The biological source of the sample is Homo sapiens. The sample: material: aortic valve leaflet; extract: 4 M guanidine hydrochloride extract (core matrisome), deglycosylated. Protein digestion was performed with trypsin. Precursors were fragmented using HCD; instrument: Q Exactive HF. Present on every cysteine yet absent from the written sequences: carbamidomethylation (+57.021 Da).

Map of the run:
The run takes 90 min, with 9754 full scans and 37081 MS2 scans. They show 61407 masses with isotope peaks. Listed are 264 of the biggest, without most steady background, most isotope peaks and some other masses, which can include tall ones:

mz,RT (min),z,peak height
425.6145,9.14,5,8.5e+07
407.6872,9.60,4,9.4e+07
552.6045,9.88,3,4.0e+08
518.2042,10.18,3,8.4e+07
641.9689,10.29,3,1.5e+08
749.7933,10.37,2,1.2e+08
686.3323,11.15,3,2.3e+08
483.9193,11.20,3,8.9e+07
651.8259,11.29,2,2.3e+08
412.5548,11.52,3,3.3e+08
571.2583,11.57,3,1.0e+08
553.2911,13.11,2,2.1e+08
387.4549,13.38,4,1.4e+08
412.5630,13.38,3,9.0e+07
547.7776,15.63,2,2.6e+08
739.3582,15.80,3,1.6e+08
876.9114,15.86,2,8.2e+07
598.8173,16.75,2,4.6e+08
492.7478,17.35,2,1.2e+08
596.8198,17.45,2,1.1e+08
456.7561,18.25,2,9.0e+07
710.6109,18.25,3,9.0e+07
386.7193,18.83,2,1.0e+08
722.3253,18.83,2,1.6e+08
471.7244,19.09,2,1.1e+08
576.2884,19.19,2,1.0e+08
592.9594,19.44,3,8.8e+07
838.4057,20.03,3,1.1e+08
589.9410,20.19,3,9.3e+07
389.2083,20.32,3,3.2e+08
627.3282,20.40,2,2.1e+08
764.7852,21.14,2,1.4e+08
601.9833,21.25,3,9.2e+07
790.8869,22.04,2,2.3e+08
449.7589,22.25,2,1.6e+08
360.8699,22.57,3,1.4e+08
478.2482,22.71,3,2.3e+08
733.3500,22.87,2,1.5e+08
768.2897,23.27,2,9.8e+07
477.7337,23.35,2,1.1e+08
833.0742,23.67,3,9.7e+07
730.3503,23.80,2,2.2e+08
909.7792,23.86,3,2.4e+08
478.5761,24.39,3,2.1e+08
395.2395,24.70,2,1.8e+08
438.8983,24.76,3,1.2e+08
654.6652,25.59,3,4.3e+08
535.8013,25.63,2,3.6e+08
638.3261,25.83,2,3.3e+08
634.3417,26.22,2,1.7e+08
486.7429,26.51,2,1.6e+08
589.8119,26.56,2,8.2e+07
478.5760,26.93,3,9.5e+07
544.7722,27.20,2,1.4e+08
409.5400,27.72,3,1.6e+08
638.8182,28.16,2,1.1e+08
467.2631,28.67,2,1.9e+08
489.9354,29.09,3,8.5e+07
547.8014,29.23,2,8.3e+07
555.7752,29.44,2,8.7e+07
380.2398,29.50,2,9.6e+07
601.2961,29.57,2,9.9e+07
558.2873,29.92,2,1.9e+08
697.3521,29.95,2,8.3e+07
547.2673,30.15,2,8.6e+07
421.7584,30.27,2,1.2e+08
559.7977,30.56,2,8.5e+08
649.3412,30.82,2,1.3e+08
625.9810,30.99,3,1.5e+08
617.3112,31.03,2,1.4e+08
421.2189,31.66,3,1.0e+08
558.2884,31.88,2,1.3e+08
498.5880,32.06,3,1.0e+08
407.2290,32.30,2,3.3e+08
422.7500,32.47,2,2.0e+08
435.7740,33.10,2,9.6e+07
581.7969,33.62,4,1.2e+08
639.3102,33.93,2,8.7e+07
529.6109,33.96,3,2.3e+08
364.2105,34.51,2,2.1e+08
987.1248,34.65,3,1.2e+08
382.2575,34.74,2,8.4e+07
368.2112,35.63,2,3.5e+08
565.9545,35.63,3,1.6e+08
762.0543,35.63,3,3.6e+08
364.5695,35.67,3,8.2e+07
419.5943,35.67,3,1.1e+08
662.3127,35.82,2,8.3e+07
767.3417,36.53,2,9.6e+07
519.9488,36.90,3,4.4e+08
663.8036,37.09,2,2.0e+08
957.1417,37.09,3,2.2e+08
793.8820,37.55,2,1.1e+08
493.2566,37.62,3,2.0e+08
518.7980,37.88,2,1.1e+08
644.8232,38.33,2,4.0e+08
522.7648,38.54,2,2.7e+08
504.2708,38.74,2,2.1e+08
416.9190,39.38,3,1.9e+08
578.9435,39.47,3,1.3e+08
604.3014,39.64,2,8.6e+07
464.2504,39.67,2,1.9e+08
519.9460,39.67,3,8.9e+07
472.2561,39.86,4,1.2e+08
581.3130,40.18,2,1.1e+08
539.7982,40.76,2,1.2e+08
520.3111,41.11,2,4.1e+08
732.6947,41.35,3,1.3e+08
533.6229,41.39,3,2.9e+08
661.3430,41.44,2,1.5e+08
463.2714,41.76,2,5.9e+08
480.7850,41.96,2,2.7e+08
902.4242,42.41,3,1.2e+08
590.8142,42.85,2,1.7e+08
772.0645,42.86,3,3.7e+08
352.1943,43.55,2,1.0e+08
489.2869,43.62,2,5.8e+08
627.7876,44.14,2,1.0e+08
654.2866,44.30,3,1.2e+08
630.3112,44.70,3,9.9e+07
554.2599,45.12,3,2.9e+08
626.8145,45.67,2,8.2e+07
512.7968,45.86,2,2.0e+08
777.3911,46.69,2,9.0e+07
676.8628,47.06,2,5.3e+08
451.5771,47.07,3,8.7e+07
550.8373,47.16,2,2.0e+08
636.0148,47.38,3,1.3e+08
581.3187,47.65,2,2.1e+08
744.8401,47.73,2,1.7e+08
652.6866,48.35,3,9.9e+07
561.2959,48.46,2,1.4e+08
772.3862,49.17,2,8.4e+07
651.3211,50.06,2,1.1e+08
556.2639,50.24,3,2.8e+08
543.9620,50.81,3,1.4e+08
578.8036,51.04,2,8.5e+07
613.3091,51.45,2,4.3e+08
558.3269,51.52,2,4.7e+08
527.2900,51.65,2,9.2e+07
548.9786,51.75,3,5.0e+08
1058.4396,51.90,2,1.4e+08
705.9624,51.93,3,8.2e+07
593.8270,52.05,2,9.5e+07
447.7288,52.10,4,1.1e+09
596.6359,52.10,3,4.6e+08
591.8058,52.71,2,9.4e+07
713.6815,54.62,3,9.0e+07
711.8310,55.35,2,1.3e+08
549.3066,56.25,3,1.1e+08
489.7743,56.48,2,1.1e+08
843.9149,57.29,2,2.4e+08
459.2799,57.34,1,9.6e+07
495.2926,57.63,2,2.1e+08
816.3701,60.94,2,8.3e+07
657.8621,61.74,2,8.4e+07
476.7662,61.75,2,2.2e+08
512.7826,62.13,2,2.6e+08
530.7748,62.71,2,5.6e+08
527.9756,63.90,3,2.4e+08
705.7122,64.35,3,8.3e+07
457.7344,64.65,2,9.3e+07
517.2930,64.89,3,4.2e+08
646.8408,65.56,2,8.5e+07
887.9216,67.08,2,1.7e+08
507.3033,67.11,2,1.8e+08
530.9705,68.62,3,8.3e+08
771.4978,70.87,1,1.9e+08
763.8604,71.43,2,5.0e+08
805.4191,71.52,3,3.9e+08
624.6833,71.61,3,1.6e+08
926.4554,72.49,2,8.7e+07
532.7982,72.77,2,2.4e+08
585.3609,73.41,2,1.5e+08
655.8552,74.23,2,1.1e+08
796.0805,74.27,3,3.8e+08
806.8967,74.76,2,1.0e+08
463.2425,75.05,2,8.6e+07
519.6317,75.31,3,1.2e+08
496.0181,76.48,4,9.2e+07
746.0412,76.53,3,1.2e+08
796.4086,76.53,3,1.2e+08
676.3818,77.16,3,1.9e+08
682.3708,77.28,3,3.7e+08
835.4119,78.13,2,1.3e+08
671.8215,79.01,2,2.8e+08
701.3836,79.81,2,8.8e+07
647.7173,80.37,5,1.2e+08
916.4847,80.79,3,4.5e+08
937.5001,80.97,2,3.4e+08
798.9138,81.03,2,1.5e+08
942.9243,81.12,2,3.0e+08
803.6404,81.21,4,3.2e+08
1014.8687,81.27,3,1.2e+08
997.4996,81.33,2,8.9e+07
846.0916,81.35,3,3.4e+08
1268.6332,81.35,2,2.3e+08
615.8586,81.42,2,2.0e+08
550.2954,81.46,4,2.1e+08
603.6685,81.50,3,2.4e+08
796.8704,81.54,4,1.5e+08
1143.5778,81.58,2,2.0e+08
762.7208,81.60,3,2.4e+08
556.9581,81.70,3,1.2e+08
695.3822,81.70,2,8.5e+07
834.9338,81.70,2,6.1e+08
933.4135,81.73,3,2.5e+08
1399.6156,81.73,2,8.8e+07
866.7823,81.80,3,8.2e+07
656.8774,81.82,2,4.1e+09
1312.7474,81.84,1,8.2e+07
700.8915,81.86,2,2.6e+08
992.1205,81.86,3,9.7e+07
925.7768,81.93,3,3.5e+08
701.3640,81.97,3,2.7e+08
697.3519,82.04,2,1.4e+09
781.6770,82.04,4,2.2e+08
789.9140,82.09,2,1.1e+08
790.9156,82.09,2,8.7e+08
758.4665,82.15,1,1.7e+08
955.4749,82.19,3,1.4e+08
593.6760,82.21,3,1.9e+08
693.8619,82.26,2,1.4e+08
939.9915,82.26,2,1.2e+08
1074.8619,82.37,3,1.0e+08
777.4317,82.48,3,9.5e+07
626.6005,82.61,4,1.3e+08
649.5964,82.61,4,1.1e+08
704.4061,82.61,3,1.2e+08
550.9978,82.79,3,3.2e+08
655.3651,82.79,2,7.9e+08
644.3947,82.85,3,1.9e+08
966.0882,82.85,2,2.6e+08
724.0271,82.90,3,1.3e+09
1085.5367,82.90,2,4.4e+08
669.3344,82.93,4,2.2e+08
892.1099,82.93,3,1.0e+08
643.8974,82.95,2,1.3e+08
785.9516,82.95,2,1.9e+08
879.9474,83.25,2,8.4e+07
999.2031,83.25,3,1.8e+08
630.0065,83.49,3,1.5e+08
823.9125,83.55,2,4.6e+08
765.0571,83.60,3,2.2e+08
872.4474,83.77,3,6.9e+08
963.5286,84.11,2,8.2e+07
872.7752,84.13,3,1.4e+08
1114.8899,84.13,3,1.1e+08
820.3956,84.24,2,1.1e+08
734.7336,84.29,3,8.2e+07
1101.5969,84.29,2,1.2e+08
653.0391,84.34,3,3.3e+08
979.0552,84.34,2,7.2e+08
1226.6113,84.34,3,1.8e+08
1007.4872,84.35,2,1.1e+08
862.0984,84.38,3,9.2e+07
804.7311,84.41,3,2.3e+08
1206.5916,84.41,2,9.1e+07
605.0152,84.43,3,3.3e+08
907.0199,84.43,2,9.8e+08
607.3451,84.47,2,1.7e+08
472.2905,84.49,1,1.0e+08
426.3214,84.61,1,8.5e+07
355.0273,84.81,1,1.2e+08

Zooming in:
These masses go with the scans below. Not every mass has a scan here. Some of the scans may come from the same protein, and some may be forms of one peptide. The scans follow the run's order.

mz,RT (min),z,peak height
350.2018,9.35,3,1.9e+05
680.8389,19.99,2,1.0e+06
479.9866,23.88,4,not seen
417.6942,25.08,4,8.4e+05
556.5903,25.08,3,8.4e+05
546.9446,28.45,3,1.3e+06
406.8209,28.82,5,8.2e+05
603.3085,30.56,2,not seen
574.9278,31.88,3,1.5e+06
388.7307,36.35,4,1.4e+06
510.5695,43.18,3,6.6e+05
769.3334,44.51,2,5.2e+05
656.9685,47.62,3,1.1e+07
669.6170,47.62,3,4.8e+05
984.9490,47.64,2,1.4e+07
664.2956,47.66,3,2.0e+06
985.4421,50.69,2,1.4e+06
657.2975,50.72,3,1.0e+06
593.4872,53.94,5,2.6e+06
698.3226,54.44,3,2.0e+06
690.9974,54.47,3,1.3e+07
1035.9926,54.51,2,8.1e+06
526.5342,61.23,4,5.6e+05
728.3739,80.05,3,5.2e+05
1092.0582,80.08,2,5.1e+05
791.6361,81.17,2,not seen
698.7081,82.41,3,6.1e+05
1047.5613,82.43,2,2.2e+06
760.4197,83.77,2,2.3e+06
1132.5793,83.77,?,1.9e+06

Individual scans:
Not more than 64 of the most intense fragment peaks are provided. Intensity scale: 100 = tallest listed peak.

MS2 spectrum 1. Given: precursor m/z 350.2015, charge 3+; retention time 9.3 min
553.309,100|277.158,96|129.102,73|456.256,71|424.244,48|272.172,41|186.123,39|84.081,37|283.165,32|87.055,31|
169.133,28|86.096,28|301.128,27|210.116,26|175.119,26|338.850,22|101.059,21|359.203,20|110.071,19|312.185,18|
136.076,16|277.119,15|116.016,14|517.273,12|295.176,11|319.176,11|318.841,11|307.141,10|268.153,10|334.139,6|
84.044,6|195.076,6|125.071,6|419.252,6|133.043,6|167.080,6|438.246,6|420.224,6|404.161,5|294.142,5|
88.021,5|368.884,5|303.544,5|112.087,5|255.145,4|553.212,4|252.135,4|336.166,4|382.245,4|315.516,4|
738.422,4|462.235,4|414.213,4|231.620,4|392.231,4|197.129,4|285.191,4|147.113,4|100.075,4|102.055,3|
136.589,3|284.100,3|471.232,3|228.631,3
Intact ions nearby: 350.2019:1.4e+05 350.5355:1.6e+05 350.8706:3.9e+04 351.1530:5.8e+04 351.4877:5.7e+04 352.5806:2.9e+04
Call: NPVGKPPSPR (confidence 0.99)
Explained peaks:
- y5, 553.309
- y5^2, 277.158
- y4, 456.256
- y2, 272.172
- internal-GK, 186.123
- immonium K-NH3, 84.081
- a1, 87.055
- internal-PV-CO, 169.133
- y1, 175.119
- y3, 359.203
- y9^3, 312.185
- y5-H2O^2, 268.153
- b2-NH3, 195.076
- y8^2, 419.252
- y4-H2O, 438.246
- b3-NH3, 294.142
- immonium R-NH3, 112.087
- y2-NH3, 255.145
- internal-PVGK, 382.245
- y7, 738.422
- internal-PV, 197.129
- internal-VGK, 285.191
- y2^2, 136.589
- y4^2, 228.631

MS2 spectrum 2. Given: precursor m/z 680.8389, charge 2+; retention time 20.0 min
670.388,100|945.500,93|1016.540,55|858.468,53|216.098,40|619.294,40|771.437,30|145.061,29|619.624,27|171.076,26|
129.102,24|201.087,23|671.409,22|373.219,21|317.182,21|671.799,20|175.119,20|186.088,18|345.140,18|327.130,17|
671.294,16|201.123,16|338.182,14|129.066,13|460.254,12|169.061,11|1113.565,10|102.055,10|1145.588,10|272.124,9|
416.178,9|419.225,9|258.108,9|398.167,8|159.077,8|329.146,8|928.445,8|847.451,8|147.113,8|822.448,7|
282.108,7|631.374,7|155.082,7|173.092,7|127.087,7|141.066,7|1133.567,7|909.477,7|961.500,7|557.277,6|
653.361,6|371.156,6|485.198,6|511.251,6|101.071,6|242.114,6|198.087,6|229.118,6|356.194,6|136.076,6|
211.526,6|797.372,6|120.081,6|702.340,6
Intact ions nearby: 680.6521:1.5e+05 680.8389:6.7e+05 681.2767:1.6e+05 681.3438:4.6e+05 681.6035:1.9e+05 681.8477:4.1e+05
Call: SGAQ[Deamidated]ASSTPLSPTR (confidence 0.99)
Explained peaks:
- y6, 670.388
- y9, 945.500
- y10, 1016.540
- y8, 858.468
- b3, 216.098
- y7, 771.437
- b2, 145.061
- internal-AQ[Deamidated], 201.087
- y3, 373.219
- y1, 175.119
- b4, 345.140
- b4-H2O, 327.130
- internal-LS, 201.123
- internal-GA, 129.066
- y4, 460.254
- y11, 1145.588
- internal-AQ[Deamidated]A, 272.124
- b5, 416.178
- internal-GAQ[Deamidated], 258.108
- b5-H2O, 398.167
- internal-AS, 159.077
- internal-GAQ[Deamidated]A, 329.146
- internal-AQ[Deamidated]-CO, 173.092
- internal-AS-H2O, 141.066
- y6-NH3, 653.361
- b6-H2O, 485.198
- internal-GA-CO, 101.071
- b3-H2O, 198.087
- y3-NH3, 356.194

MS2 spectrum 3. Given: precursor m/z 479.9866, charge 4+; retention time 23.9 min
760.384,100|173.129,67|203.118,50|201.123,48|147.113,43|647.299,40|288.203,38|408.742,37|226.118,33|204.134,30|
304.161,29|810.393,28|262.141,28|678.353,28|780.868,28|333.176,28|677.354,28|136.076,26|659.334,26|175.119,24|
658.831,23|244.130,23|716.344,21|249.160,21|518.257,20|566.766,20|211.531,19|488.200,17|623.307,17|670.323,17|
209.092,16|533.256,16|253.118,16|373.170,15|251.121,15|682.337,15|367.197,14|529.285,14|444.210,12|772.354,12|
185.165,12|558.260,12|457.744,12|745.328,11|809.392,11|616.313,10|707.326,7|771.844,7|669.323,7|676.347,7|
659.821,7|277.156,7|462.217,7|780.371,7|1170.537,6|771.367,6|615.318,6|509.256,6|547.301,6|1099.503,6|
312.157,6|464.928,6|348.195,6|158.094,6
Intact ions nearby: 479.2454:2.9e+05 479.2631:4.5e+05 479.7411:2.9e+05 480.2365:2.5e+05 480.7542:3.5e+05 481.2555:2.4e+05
Call: LDKEN[Deamidated]AIDRAEQAEADK (confidence 0.45); LDKEN[Deamidated]ALDRAEQAEADK (confidence 0.45)
The I/L forms fit the peaks equally well.
Explained peaks for the leading candidate:
- a2, 201.123
- y1, 147.113
- y2, 262.141
- y14^2, 780.868
- y3, 333.176
- y12^2 13C, 659.334
- y12^2, 658.831
- y2-H2O, 244.130
- y13^2, 716.344
- y10^2, 566.766
- internal-DKEN[Deamidated], 488.200
- y11^2, 623.307
- y5, 533.256
- internal-DKE, 373.170
- y4-H2O, 444.210
- y7-H2O, 772.354
- y10-NH3^2, 558.260
- y13-H2O^2, 707.326
- y14-H2O^2, 771.844
- y4, 462.217
- y9^2, 509.256

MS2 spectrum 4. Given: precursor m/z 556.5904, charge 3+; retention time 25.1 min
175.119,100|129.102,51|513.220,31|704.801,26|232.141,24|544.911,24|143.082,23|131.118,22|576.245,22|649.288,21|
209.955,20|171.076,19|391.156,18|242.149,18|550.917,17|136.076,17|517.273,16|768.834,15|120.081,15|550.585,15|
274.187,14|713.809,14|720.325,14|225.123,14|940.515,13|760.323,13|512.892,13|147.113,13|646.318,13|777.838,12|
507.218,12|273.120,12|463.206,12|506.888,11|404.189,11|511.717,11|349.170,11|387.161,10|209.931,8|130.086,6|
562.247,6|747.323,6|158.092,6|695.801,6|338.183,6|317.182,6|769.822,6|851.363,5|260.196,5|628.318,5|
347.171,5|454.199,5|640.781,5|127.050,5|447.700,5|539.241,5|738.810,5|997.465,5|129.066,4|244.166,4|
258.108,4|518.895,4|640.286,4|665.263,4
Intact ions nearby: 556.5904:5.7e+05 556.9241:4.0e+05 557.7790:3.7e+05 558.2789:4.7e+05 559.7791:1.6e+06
Call: LQEKEDLQELNDR and a calcium ion in place of two protons (+37.947 Da), position not fixed by the fragments (confidence 0.90)
Explained peaks:
- y1, 175.119
- y11-H2O^2, 704.801
- b9^2, 576.245
- y10^2, 649.288
- b6^2, 391.156
- b2, 242.149
- parent-NH3^3, 550.917
- y4, 517.273
- y12-H2O^2, 768.834
- parent-H2O^3, 550.585
- y11^2, 713.809
- b2-NH3, 225.123
- y5, 646.318
- y12^2, 777.838
- y2-NH3, 273.120
- y3, 404.189
- y3-NH3, 387.161
- b12^2, 747.323
- y1-NH3, 158.092
- y10-NH3^2, 640.781
- b7^2, 447.700
- b12-NH3^2, 738.810
- internal-QE, 258.108
- y12^3, 518.895
- y10-H2O^2, 640.286

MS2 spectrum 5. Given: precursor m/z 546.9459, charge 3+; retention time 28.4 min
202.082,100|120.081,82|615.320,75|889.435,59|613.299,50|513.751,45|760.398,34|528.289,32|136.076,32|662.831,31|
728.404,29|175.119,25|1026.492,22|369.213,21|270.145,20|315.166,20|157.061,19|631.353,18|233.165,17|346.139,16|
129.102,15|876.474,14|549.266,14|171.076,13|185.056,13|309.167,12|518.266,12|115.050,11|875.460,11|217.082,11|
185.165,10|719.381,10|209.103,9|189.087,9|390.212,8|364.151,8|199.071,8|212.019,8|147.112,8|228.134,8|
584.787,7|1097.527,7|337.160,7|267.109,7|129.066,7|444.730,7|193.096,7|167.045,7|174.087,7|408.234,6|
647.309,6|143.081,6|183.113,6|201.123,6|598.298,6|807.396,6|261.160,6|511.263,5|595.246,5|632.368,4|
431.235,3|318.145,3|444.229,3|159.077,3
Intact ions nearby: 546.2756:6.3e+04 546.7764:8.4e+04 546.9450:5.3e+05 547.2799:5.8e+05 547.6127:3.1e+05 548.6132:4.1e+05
Call: SNLVGAAHEELQQSR (confidence 0.99)
Explained peaks:
- b2, 202.082
- y7, 889.435
- y11^2, 613.299
- y8^2, 513.751
- y6, 760.398
- y12^2, 662.831
- y1, 175.119
- y8, 1026.492
- b3, 315.166
- y5, 631.353
- y9^2, 549.266
- b2-NH3, 185.056
- y4, 518.266
- y13^2, 719.381
- internal-AH, 209.103
- y3, 390.212
- internal-NL, 228.134
- y10^2, 584.787
- y9, 1097.527
- internal-GAAH, 337.160
- internal-HE, 267.109
- internal-GA, 129.066
- a2, 174.087
- internal-AA, 143.081

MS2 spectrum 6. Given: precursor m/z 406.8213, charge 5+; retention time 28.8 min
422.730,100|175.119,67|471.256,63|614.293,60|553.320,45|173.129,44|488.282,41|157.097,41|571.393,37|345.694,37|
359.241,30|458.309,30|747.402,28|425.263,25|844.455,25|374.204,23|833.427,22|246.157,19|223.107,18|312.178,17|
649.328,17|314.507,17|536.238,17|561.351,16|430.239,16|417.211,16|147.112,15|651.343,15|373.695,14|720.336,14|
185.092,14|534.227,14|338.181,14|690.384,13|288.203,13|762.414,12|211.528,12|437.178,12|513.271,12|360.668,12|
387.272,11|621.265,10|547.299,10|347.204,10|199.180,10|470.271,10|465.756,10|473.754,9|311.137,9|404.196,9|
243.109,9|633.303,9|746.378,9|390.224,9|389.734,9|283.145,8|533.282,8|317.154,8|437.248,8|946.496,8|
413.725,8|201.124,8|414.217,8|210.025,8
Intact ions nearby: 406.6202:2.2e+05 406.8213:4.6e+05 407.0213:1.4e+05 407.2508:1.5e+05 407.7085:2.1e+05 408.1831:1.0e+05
Call: none found

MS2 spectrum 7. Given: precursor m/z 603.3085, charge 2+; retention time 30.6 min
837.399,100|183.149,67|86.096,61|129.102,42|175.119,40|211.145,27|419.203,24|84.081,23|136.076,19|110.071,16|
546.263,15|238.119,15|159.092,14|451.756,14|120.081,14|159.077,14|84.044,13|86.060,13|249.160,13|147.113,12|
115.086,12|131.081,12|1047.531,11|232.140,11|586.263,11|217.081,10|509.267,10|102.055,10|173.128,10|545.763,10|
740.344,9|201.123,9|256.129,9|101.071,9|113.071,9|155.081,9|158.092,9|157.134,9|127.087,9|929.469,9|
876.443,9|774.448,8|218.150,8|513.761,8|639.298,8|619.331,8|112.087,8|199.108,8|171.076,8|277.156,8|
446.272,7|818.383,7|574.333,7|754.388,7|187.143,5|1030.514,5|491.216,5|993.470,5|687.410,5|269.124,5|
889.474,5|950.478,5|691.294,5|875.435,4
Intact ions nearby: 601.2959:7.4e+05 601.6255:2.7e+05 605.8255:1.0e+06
Call: GTPLPTYEEAK (confidence 0.99)
Explained peaks:
- y7, 837.399
- immonium L/I, 86.096
- y1-H2O, 129.102
- y7^2, 419.203
- immonium K-NH3, 84.081
- immonium Y, 136.076
- b3-H2O, 238.119
- b2, 159.077
- immonium E-H2O, 84.044
- y1, 147.113
- a2, 131.081
- y9, 1047.531
- immonium E, 102.055
- y6, 740.344
- y2-NH3, 201.123
- b3, 256.129
- y2, 218.150
- y5, 639.298
- y9-NH3, 1030.514
- internal-PTYE, 491.216
- y8, 950.478
- internal-PTYEEA, 691.294

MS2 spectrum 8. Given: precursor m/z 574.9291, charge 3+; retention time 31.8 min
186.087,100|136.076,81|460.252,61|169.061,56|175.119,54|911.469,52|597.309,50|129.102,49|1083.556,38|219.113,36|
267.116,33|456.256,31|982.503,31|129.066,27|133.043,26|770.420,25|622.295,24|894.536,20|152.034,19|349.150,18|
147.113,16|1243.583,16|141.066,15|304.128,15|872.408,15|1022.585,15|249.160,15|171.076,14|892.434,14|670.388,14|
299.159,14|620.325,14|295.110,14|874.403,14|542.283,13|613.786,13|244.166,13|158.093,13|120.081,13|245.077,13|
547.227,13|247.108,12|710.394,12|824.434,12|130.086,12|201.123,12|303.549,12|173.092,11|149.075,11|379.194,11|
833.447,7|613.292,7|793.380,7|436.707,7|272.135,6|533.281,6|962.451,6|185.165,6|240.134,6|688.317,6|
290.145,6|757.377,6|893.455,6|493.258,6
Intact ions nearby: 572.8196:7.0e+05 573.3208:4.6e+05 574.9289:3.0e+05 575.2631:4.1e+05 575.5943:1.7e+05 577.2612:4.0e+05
Call: GQYMCTASNLHGLDR (confidence 0.99)
Explained peaks:
- b2, 186.087
- immonium Y, 136.076
- y4, 460.252
- b2-NH3, 169.061
- y1, 175.119
- y8, 911.469
- y5, 597.309
- y10, 1083.556
- internal-YM-CO, 267.116
- y9, 982.503
- immonium C(cam), 133.043
- y11^2, 622.295
- b3, 349.150
- y11, 1243.583
- y5^2, 299.159
- internal-YM, 295.110
- y10^2, 542.283
- y11-NH3^2, 613.786
- a2, 158.093
- y6, 710.394
- y7, 824.434
- internal-TA, 173.092
- y11-H2O^2, 613.292
- y2-H2O, 272.135
- y10-H2O^2, 533.281
- y2, 290.145
- y8-H2O, 893.455

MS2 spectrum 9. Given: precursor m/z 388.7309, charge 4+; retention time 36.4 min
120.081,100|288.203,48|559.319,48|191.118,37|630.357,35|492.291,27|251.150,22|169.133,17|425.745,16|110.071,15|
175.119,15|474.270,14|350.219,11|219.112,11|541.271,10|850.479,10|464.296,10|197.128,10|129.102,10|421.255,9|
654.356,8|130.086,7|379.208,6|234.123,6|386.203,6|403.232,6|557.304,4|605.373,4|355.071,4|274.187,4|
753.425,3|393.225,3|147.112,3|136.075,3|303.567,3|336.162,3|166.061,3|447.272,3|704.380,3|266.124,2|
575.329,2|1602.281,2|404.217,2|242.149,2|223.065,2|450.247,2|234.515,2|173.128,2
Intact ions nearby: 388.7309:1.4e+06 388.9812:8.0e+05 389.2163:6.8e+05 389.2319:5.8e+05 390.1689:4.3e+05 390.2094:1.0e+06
Call: LHVAALPPVIHQEK (confidence 0.99)
Explained peaks:
- b12-NH3^2, 630.357
- b5, 492.291
- b2, 251.150
- y7^2, 425.745
- immonium H, 110.071
- y8^2, 474.270
- b3, 350.219
- y4, 541.271
- y7, 850.479
- a5, 464.296
- y1-H2O, 129.102
- b4, 421.255
- y5, 654.356
- y1-NH3, 130.086
- internal-IHQ, 379.208
- y3-H2O, 386.203
- b6, 605.373
- y6, 753.425
- y1, 147.112
- internal-PVIH, 447.272
- internal-PVIHQ, 575.329
- y3, 404.217
- internal-VAA, 242.149

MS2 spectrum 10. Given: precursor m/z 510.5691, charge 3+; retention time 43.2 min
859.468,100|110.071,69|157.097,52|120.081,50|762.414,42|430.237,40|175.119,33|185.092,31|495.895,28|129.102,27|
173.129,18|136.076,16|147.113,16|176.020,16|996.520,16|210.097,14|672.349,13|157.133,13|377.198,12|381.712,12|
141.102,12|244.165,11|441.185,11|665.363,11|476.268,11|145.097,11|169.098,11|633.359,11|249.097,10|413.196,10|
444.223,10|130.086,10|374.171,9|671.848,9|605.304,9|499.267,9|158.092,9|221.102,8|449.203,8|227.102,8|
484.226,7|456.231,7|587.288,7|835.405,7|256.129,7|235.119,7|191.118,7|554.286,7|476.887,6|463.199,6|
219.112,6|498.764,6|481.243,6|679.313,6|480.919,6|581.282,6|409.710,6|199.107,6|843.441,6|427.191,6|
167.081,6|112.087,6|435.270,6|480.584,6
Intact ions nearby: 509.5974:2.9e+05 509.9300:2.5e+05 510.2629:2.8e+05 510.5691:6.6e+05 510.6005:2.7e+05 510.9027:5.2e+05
Call: TALINSTGEEVAMR plus a calcium ion in place of two protons (+37.947 Da), site not determined (confidence 0.40)
Explained peaks:
- y1, 175.119
- y3, 377.198
- y4, 476.268
- a2, 145.097
- y5, 605.304
- y1-NH3, 158.092
- y5-H2O, 587.288
- y13^3, 476.887
- y12^2, 679.313
- immonium R-NH3, 112.087

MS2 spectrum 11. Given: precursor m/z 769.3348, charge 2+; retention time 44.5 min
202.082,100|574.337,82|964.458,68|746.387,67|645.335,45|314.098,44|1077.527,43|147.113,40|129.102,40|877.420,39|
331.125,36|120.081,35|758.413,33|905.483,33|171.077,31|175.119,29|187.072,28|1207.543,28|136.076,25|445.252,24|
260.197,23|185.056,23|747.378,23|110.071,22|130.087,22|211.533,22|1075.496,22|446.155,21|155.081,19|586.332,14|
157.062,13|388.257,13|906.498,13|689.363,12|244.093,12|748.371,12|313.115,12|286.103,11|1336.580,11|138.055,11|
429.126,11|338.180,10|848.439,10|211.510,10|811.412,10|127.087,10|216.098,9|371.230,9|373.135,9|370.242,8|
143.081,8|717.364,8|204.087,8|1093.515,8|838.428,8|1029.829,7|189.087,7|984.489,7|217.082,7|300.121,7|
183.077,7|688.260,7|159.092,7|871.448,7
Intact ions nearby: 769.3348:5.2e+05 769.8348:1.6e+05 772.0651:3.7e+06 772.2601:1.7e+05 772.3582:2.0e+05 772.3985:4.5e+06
Call: SNEDQSMGN[Deamidated]WQIK (confidence 0.99)
Explained peaks:
- b2, 202.082
- y4, 574.337
- y8, 964.458
- y6, 746.387
- b3-NH3, 314.098
- y1, 147.113
- y1-H2O, 129.102
- y7, 877.420
- b3, 331.125
- y10, 1207.543
- y2, 260.197
- b2-NH3, 185.056
- y1-NH3, 130.087
- y9-NH3, 1075.496
- b4, 446.155
- y3, 388.257
- y5, 689.363
- internal-NE, 244.093
- b3-H2O, 313.115
- y11, 1336.580
- b4-NH3, 429.126
- internal-QS, 216.098
- y3-NH3, 371.230
- internal-EDQ, 373.135
- immonium W, 159.092

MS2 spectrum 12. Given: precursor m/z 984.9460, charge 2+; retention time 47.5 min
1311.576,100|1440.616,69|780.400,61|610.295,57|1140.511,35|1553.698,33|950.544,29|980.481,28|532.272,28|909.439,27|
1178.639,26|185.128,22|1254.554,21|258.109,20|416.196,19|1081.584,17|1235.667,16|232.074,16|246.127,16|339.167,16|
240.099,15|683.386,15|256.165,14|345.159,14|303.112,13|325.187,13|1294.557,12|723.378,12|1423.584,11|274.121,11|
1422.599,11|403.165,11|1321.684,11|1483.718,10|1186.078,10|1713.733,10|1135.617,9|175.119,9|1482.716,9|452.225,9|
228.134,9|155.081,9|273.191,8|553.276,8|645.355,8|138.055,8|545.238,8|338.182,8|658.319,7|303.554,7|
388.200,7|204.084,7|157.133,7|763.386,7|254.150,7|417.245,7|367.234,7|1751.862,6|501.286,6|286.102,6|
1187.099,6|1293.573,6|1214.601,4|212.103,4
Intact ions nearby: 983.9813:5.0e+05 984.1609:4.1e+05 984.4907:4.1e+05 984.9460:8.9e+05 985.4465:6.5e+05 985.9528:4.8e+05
Call: LAACLEGNCAEGLGTNYR (confidence 0.99)
Explained peaks:
- y12, 1311.576
- y13, 1440.616
- y7, 780.400
- y5, 610.295
- y10, 1140.511
- y14, 1553.698
- y9, 980.481
- y8, 909.439
- b2, 185.128
- y11, 1254.554
- internal-AEG, 258.109
- b4, 416.196
- internal-AC, 232.074
- internal-CL-CO, 246.127
- internal-AEG-H2O, 240.099
- b3, 256.165
- internal-ACL, 345.159
- internal-AAC, 303.112
- y12-NH3, 1294.557
- y6, 723.378
- y13-NH3, 1423.584
- internal-CL, 274.121
- y13-H2O, 1422.599
- internal-CLE, 403.165
- y15, 1713.733
- y1, 175.119
- y3, 452.225
- internal-GLG, 228.134
- y4, 553.276
- y2, 338.182
- b6, 658.319
- a4, 388.200
- a2, 157.133
- y12-H2O, 1293.573

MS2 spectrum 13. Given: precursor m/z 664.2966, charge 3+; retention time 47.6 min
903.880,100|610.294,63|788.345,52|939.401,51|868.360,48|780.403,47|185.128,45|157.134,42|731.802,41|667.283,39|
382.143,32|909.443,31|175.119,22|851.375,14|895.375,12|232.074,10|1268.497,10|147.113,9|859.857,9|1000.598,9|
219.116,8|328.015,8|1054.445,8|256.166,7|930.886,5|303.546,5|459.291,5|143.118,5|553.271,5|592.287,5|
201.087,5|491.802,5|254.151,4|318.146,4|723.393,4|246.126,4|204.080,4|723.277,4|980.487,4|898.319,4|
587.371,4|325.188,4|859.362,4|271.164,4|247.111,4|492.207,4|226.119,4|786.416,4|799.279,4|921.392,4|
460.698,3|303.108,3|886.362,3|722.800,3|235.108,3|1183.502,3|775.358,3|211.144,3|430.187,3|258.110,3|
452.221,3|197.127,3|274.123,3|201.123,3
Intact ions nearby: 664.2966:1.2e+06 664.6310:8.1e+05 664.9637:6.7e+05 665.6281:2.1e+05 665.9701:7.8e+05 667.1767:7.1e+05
Against scan 12, this peptide measures about 21.99 Da heavier. Recurring here: scan 12's b3, y1, y3, y4, y5, y7, y8 and y9.
Call: LAACLEGNCAEGLGTNYR with a sodium ion in place of a proton (+21.982 Da) (unlocalised) (confidence 0.90)
Explained peaks:
- y16^2, 903.880
- y5, 610.294
- y14^2, 788.345
- y17^2, 939.401
- y15^2, 868.360
- y7, 780.403
- b2, 185.128
- a2, 157.134
- y13^2, 731.802
- y8, 909.443
- y1, 175.119
- b8, 851.375
- y16-NH3^2, 895.375
- internal-AC, 232.074
- b12, 1268.497
- y15-NH3^2, 859.857
- b3, 256.166
- y17-NH3^2, 930.886
- y4, 553.271
- y5-H2O, 592.287
- internal-AE, 201.087
- internal-CL-CO, 246.126
- internal-AC-CO, 204.080
- y9, 980.487
- y15-H2O^2, 859.362
- y13-H2O^2, 722.800
- internal-AEG, 258.110
- y3, 452.221
- internal-CL, 274.123

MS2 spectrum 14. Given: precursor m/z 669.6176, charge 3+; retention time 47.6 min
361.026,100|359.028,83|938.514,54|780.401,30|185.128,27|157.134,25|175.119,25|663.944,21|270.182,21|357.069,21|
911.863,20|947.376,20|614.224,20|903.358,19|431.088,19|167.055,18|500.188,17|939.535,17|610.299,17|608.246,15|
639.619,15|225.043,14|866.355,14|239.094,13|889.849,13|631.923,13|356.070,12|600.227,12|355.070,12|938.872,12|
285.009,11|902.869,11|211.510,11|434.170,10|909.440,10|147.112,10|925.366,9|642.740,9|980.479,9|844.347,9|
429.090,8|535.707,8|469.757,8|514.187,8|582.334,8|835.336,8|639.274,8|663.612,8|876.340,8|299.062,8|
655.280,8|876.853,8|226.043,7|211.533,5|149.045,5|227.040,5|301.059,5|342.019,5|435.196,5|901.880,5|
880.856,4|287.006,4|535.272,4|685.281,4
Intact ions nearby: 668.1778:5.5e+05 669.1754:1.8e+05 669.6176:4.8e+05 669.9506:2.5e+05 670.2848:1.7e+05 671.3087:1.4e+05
Call: LAACLEGNCAEGLGTNYR with a calcium ion in place of two protons (+37.947 Da) (unlocalised) (confidence 0.40)
Explained peaks:
- y7, 780.401
- b2, 185.128
- a2, 157.134
- y1, 175.119
- parent-NH3^3, 663.944
- y16^2, 911.863
- y17^2, 947.376
- y16-NH3^2, 903.358
- y5, 610.299
- y16^3, 608.246
- y17^3, 631.923
- y17-NH3^2, 938.872
- y8, 909.440
- y9, 980.479
- parent-H2O^3, 663.612
- y15^2, 876.340
- y3-NH3, 435.196

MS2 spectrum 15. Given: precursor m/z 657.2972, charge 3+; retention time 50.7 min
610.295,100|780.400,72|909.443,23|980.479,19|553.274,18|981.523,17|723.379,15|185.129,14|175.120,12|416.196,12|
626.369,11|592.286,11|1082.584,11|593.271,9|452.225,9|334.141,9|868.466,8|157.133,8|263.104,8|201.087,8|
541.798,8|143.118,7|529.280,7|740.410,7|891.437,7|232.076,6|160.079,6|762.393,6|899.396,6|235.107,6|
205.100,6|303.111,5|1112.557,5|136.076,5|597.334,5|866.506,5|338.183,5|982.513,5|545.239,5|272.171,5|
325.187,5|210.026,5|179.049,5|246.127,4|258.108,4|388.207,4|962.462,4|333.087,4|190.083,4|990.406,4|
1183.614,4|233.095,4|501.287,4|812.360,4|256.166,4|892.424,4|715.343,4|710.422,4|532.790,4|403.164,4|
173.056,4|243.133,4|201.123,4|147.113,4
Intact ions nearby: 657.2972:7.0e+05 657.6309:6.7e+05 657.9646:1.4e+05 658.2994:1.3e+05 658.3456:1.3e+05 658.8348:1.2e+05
Relative to scan 12, the neutral mass is about 0.99 Da heavier. The peaks in common include that scan's y2, y3, y4, y5, y6, y7, y8 and y9.
Call: LAACLEGN[Deamidated]CAEGLGTNYR (confidence 0.95)
Explained peaks:
- y5, 610.295
- y7, 780.400
- y8, 909.443
- y9, 980.479
- y4, 553.274
- y6, 723.379
- b2, 185.129
- y1, 175.120
- b4, 416.196
- y5-H2O, 592.286
- y5-NH3, 593.271
- y3, 452.225
- a2, 157.133
- internal-AE, 201.087
- b5, 529.280
- y8-H2O, 891.437
- internal-AC, 232.076
- y7-H2O, 762.393
- internal-AAC, 303.111
- immonium Y, 136.076
- y2, 338.183
- internal-AEG, 258.108
- y9-H2O, 962.462
- internal-GN[Deamidated]C, 333.087
- b9, 990.406
- a5, 501.287
- b8-H2O, 812.360
- b3, 256.166
- y8-NH3, 892.424
- b7, 715.343
- internal-CLE, 403.164
- internal-GN[Deamidated], 173.056
- internal-LE, 243.133

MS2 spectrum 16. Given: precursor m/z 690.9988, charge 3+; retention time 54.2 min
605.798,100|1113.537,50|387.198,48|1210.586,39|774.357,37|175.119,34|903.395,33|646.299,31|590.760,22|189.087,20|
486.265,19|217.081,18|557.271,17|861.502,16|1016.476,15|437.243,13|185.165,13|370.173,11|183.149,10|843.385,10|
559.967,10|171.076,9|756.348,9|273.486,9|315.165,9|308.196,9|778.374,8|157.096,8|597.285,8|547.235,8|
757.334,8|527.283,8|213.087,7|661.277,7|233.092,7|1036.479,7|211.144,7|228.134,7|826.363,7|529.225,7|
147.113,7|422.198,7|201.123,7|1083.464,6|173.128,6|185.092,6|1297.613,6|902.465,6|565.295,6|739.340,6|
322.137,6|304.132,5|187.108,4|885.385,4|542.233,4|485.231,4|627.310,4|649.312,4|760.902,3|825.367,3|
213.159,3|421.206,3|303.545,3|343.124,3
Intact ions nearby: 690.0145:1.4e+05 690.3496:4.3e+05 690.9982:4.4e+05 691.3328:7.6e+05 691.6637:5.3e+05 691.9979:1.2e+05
Call: SEGSSVNLSPPLEQCVPDR (confidence 0.99)
Explained peaks:
- y10^2, 605.798
- y9, 1113.537
- y3, 387.198
- y10, 1210.586
- b8, 774.357
- y1, 175.119
- y7, 903.395
- y5, 646.299
- a2, 189.087
- y4, 486.265
- b2, 217.081
- y9^2, 557.271
- y8, 1016.476
- y3-NH3, 370.173
- internal-PL-CO, 183.149
- b9-H2O, 843.385
- b8-H2O, 756.348
- internal-NLS, 315.165
- internal-PPL, 308.196
- internal-SP-CO, 157.096
- y10-NH3^2, 597.285
- b6, 547.235
- b8-NH3, 757.334
- internal-PD, 213.087
- b7, 661.277
- internal-PL, 211.144
- internal-NL, 228.134
- b6-H2O, 529.225
- internal-LS, 201.123
- internal-LS-CO, 173.128
- internal-SP, 185.092
- b13, 1297.613
- internal-PPLEQ, 565.295
- internal-SV, 187.108
- y7-H2O, 885.385
- y11^2, 649.312
- b4-H2O, 343.124

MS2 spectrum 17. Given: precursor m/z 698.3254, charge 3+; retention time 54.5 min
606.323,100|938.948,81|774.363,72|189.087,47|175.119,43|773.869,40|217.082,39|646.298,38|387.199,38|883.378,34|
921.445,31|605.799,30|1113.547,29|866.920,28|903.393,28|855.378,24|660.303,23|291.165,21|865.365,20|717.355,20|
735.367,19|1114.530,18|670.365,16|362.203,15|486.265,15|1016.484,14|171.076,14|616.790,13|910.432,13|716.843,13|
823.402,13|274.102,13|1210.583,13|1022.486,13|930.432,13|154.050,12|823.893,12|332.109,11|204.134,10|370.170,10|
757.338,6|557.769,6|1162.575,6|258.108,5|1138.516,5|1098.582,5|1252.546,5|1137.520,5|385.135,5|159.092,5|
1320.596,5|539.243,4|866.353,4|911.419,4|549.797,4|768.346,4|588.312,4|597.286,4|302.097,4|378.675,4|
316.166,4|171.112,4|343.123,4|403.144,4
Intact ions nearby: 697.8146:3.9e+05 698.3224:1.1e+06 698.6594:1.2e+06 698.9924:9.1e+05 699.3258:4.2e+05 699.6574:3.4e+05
Call: unknown

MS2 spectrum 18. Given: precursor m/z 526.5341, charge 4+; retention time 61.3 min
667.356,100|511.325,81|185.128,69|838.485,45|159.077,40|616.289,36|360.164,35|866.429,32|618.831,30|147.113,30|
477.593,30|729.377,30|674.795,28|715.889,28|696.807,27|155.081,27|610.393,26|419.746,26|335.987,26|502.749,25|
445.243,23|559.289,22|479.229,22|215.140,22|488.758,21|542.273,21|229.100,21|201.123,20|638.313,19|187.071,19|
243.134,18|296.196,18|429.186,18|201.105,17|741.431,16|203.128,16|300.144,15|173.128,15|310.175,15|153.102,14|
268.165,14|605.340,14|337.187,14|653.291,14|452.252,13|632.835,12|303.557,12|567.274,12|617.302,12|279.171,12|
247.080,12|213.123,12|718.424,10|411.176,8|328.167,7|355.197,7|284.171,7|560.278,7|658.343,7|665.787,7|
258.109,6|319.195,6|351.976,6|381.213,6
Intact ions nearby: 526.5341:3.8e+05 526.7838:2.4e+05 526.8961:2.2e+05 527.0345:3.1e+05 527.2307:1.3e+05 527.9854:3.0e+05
Call: LEN[Deamidated]ISLPPGLSIHIHCTAK isolated at M+2 (confidence 0.85)
Explained peaks:
- y12^2, 667.356
- y5, 616.289
- y7, 866.429
- y11^2, 618.831
- y1, 147.113
- y13^3, 477.593
- y6, 729.377
- y13^2, 715.889
- y12^3, 445.243
- y4, 479.229
- a2, 215.140
- y2-NH3, 201.123
- b2, 243.134
- internal-PGL, 268.165
- internal-PGLSIH, 605.340
- internal-PPGLS, 452.252
- internal-PGLS, 355.197
- y12-H2O^2, 658.343
- y3, 319.195

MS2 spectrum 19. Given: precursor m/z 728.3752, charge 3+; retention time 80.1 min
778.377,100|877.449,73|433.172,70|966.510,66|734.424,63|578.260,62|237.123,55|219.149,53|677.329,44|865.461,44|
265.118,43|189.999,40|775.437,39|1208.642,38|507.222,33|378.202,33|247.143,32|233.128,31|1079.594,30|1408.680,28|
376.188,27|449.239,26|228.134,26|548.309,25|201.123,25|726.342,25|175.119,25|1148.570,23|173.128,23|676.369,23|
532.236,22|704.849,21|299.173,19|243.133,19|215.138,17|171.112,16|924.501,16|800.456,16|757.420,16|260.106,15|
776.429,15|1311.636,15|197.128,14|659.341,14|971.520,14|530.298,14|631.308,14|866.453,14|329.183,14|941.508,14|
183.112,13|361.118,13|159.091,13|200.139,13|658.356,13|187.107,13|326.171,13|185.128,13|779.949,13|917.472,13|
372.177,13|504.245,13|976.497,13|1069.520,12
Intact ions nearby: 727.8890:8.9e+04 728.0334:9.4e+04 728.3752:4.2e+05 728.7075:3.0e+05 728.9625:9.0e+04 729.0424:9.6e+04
Call: TYLAVQVPYGDVVTVACEAK (confidence 0.99)
Explained peaks:
- y7, 778.377
- y8, 877.449
- internal-PYGD, 433.172
- y5, 578.260
- a2, 237.123
- y6, 677.329
- b2, 265.118
- b7, 775.437
- y4, 507.222
- b3, 378.202
- y13, 1408.680
- b4, 449.239
- internal-VQ, 228.134
- b5, 548.309
- y2-NH3, 201.123
- y11, 1148.570
- b6, 676.369
- y13^2, 704.849
- internal-AVQ, 299.173
- internal-AV, 171.112
- b7-H2O, 757.420
- y12, 1311.636
- internal-VP, 197.128
- b6-NH3, 659.341
- b5-H2O, 530.298
- internal-PYGDVV, 631.308
- y3-H2O, 329.183
- internal-ACE, 361.118
- y2-H2O, 200.139
- b6-H2O, 658.356
- internal-LA, 185.128

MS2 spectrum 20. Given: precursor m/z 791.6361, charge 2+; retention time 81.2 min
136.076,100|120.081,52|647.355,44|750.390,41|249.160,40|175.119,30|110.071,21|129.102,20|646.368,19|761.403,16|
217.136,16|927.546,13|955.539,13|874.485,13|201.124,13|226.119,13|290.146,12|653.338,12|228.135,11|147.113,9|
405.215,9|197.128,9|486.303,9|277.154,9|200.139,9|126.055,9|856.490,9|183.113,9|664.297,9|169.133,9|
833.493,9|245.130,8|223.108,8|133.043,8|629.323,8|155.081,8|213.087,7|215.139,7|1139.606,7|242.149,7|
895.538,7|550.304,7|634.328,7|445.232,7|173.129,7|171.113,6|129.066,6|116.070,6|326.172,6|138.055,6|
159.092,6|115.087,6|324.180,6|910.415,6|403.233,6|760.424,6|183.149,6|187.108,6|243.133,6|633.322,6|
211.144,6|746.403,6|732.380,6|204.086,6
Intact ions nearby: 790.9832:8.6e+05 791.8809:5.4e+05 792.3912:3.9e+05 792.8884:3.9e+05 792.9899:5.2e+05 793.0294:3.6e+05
Call: no peptide assigned

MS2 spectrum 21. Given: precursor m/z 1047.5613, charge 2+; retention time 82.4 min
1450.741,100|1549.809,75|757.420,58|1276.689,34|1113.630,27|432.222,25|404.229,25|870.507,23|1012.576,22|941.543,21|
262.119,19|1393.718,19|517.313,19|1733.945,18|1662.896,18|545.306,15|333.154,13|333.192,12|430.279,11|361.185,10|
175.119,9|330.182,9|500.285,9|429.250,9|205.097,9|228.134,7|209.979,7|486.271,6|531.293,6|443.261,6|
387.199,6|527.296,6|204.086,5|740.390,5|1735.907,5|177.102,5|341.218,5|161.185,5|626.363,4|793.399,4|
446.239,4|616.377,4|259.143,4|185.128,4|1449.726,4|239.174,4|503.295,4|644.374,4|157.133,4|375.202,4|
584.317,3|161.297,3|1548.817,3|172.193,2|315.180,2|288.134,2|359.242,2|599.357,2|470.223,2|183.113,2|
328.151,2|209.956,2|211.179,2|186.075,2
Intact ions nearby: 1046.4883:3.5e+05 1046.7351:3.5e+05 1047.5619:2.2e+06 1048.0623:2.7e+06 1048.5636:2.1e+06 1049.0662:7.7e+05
Call: GFGVAIVGN[Deamidated]YTAALPTEAALR isolated at M+2 (confidence 0.90)
Explained peaks:
- y7, 757.420
- y12, 1276.689
- y11, 1113.630
- b5, 432.222
- a5, 404.229
- y8, 870.507
- y10, 1012.576
- y9, 941.543
- b3, 262.119
- a6, 517.313
- b6, 545.306
- a4, 333.192
- y4, 430.279
- b4, 361.185
- y1, 175.119
- b2, 205.097
- internal-GVA, 228.134
- b6-H2O, 527.296
- y7-NH3, 740.390
- a2, 177.102
- internal-GVAI, 341.218
- b7-H2O, 626.363
- a7, 616.377
- internal-AI, 185.128
- b7, 644.374
- internal-AI-CO, 157.133
- internal-FGVA, 375.202
- y3, 359.242
- internal-PTEAA, 470.223
- internal-PTE, 328.151

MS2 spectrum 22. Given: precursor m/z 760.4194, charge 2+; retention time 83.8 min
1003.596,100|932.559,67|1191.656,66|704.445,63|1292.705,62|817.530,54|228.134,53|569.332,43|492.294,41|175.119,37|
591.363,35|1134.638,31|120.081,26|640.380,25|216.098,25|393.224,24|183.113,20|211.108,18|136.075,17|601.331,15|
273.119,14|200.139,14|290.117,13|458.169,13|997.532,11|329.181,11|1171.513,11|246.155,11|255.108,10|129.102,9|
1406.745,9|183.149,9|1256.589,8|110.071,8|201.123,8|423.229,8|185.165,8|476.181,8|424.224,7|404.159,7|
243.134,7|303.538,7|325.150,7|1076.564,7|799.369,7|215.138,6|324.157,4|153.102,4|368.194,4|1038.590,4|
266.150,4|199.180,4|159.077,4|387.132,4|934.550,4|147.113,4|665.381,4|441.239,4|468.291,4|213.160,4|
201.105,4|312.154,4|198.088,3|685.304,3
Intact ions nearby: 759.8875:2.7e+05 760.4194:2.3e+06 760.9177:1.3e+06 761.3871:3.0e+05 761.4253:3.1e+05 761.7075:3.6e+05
Call: INTGMADILVVFAR (confidence 0.99)
Explained peaks:
- y9, 1003.596
- y8, 932.559
- y11, 1191.656
- y6, 704.445
- y12, 1292.705
- y7, 817.530
- b2, 228.134
- y4, 492.294
- y1, 175.119
- y5, 591.363
- y10, 1134.638
- immonium F, 120.081
- internal-NT, 216.098
- y3, 393.224
- b2-NH3, 211.108
- internal-NTG, 273.119
- a2, 200.139
- internal-TGM, 290.117
- b3, 329.181
- y2, 246.155
- internal-NTG-H2O, 255.108
- y13, 1406.745
- internal-LV-CO, 185.165
- internal-NTGM, 404.159
- b8-NH3, 799.369
- b4-H2O, 368.194
- internal-TG, 159.077
- internal-LV, 213.160
- b3-NH3, 312.154
- internal-NT-H2O, 198.088
- b7-H2O, 685.304

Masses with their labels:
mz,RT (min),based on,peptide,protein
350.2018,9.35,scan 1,NPVGKPPSPR,MXRA5
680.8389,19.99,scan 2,SGAQ[Deamidated]ASSTPLSPTR,LMNA
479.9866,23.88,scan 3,LDKEN[Deamidated]AIDRAEQAEADK (I or L uncertain),TPM2 (or a close relative)
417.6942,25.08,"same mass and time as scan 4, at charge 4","LQEKEDLQELNDR, carrying a calcium ion in place of two protons (+37.947 Da) at an undetermined site",LMNA
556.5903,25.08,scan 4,LQEKEDLQELNDR + a calcium ion in place of two protons (+37.947 Da) (site open),LMNA
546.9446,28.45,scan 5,SNLVGAAHEELQQSR,LMNA
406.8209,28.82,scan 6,no label,-
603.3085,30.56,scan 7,GTPLPTYEEAK,PRSS23
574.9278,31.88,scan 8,GQYMCTASNLHGLDR,MXRA5
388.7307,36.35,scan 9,LHVAALPPVIHQEK,MXRA5
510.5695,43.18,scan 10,TALINSTGEEVAMR with a calcium ion in place of two protons (+37.947 Da); the site is not settled (only a guess),"LMNA, if the peptide is right"
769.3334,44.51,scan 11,SNEDQSMGN[Deamidated]WQIK,LMNA
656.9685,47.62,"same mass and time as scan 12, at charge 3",LAACLEGNCAEGLGTNYR,F2
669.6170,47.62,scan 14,LAACLEGNCAEGLGTNYR with a calcium ion in place of two protons (+37.947 Da); the site is not settled (only a guess),"F2, if the peptide is right"
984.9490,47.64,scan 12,LAACLEGNCAEGLGTNYR,F2
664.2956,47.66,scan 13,LAACLEGNCAEGLGTNYR + a sodium ion in place of a proton (+21.982 Da) (site open),F2
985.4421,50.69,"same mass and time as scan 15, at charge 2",LAACLEGN[Deamidated]CAEGLGTNYR,F2
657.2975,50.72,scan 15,LAACLEGN[Deamidated]CAEGLGTNYR,F2
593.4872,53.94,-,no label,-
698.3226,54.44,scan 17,no label,-
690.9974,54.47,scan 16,SEGSSVNLSPPLEQCVPDR,F2
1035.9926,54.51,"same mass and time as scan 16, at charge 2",SEGSSVNLSPPLEQCVPDR,F2
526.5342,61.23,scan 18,LEN[Deamidated]ISLPPGLSIHIHCTAK isolated at M+2,MXRA5
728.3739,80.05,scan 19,TYLAVQVPYGDVVTVACEAK,MXRA5
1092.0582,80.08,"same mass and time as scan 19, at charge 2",TYLAVQVPYGDVVTVACEAK,MXRA5
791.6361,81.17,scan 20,no label,-
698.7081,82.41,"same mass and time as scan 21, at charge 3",GFGVAIVGN[Deamidated]YTAALPTEAALR isolated at M+2,PGLYRP2
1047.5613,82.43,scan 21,GFGVAIVGN[Deamidated]YTAALPTEAALR isolated at M+2,PGLYRP2
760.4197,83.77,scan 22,INTGMADILVVFAR,MMP12
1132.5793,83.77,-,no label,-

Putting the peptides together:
- Scans 1, 8, 9, 18 and 19: 5 peptides of Matrix-remodeling-associated protein 5 (MXRA5, Q9NR99). These scans cover residues 1712-1721, 1924-1938, 2040-2072 and 2352-2371 of its 2828 residues.
- Scans 2, 4, 5 and 11: 4 peptides of Prelamin-A/C (LMNA, P02545). These scans cover residues 12-25, 29-41, 282-296 and 458-470 of its 664 residues. Scan 10 may belong here too.
- Scans 12, 13, 15 and 16: 2 peptides of Prothrombin (F2, P00734). These scans cover residues 100-117 and 199-217 of its 622 residues. Scan 14 may belong here too.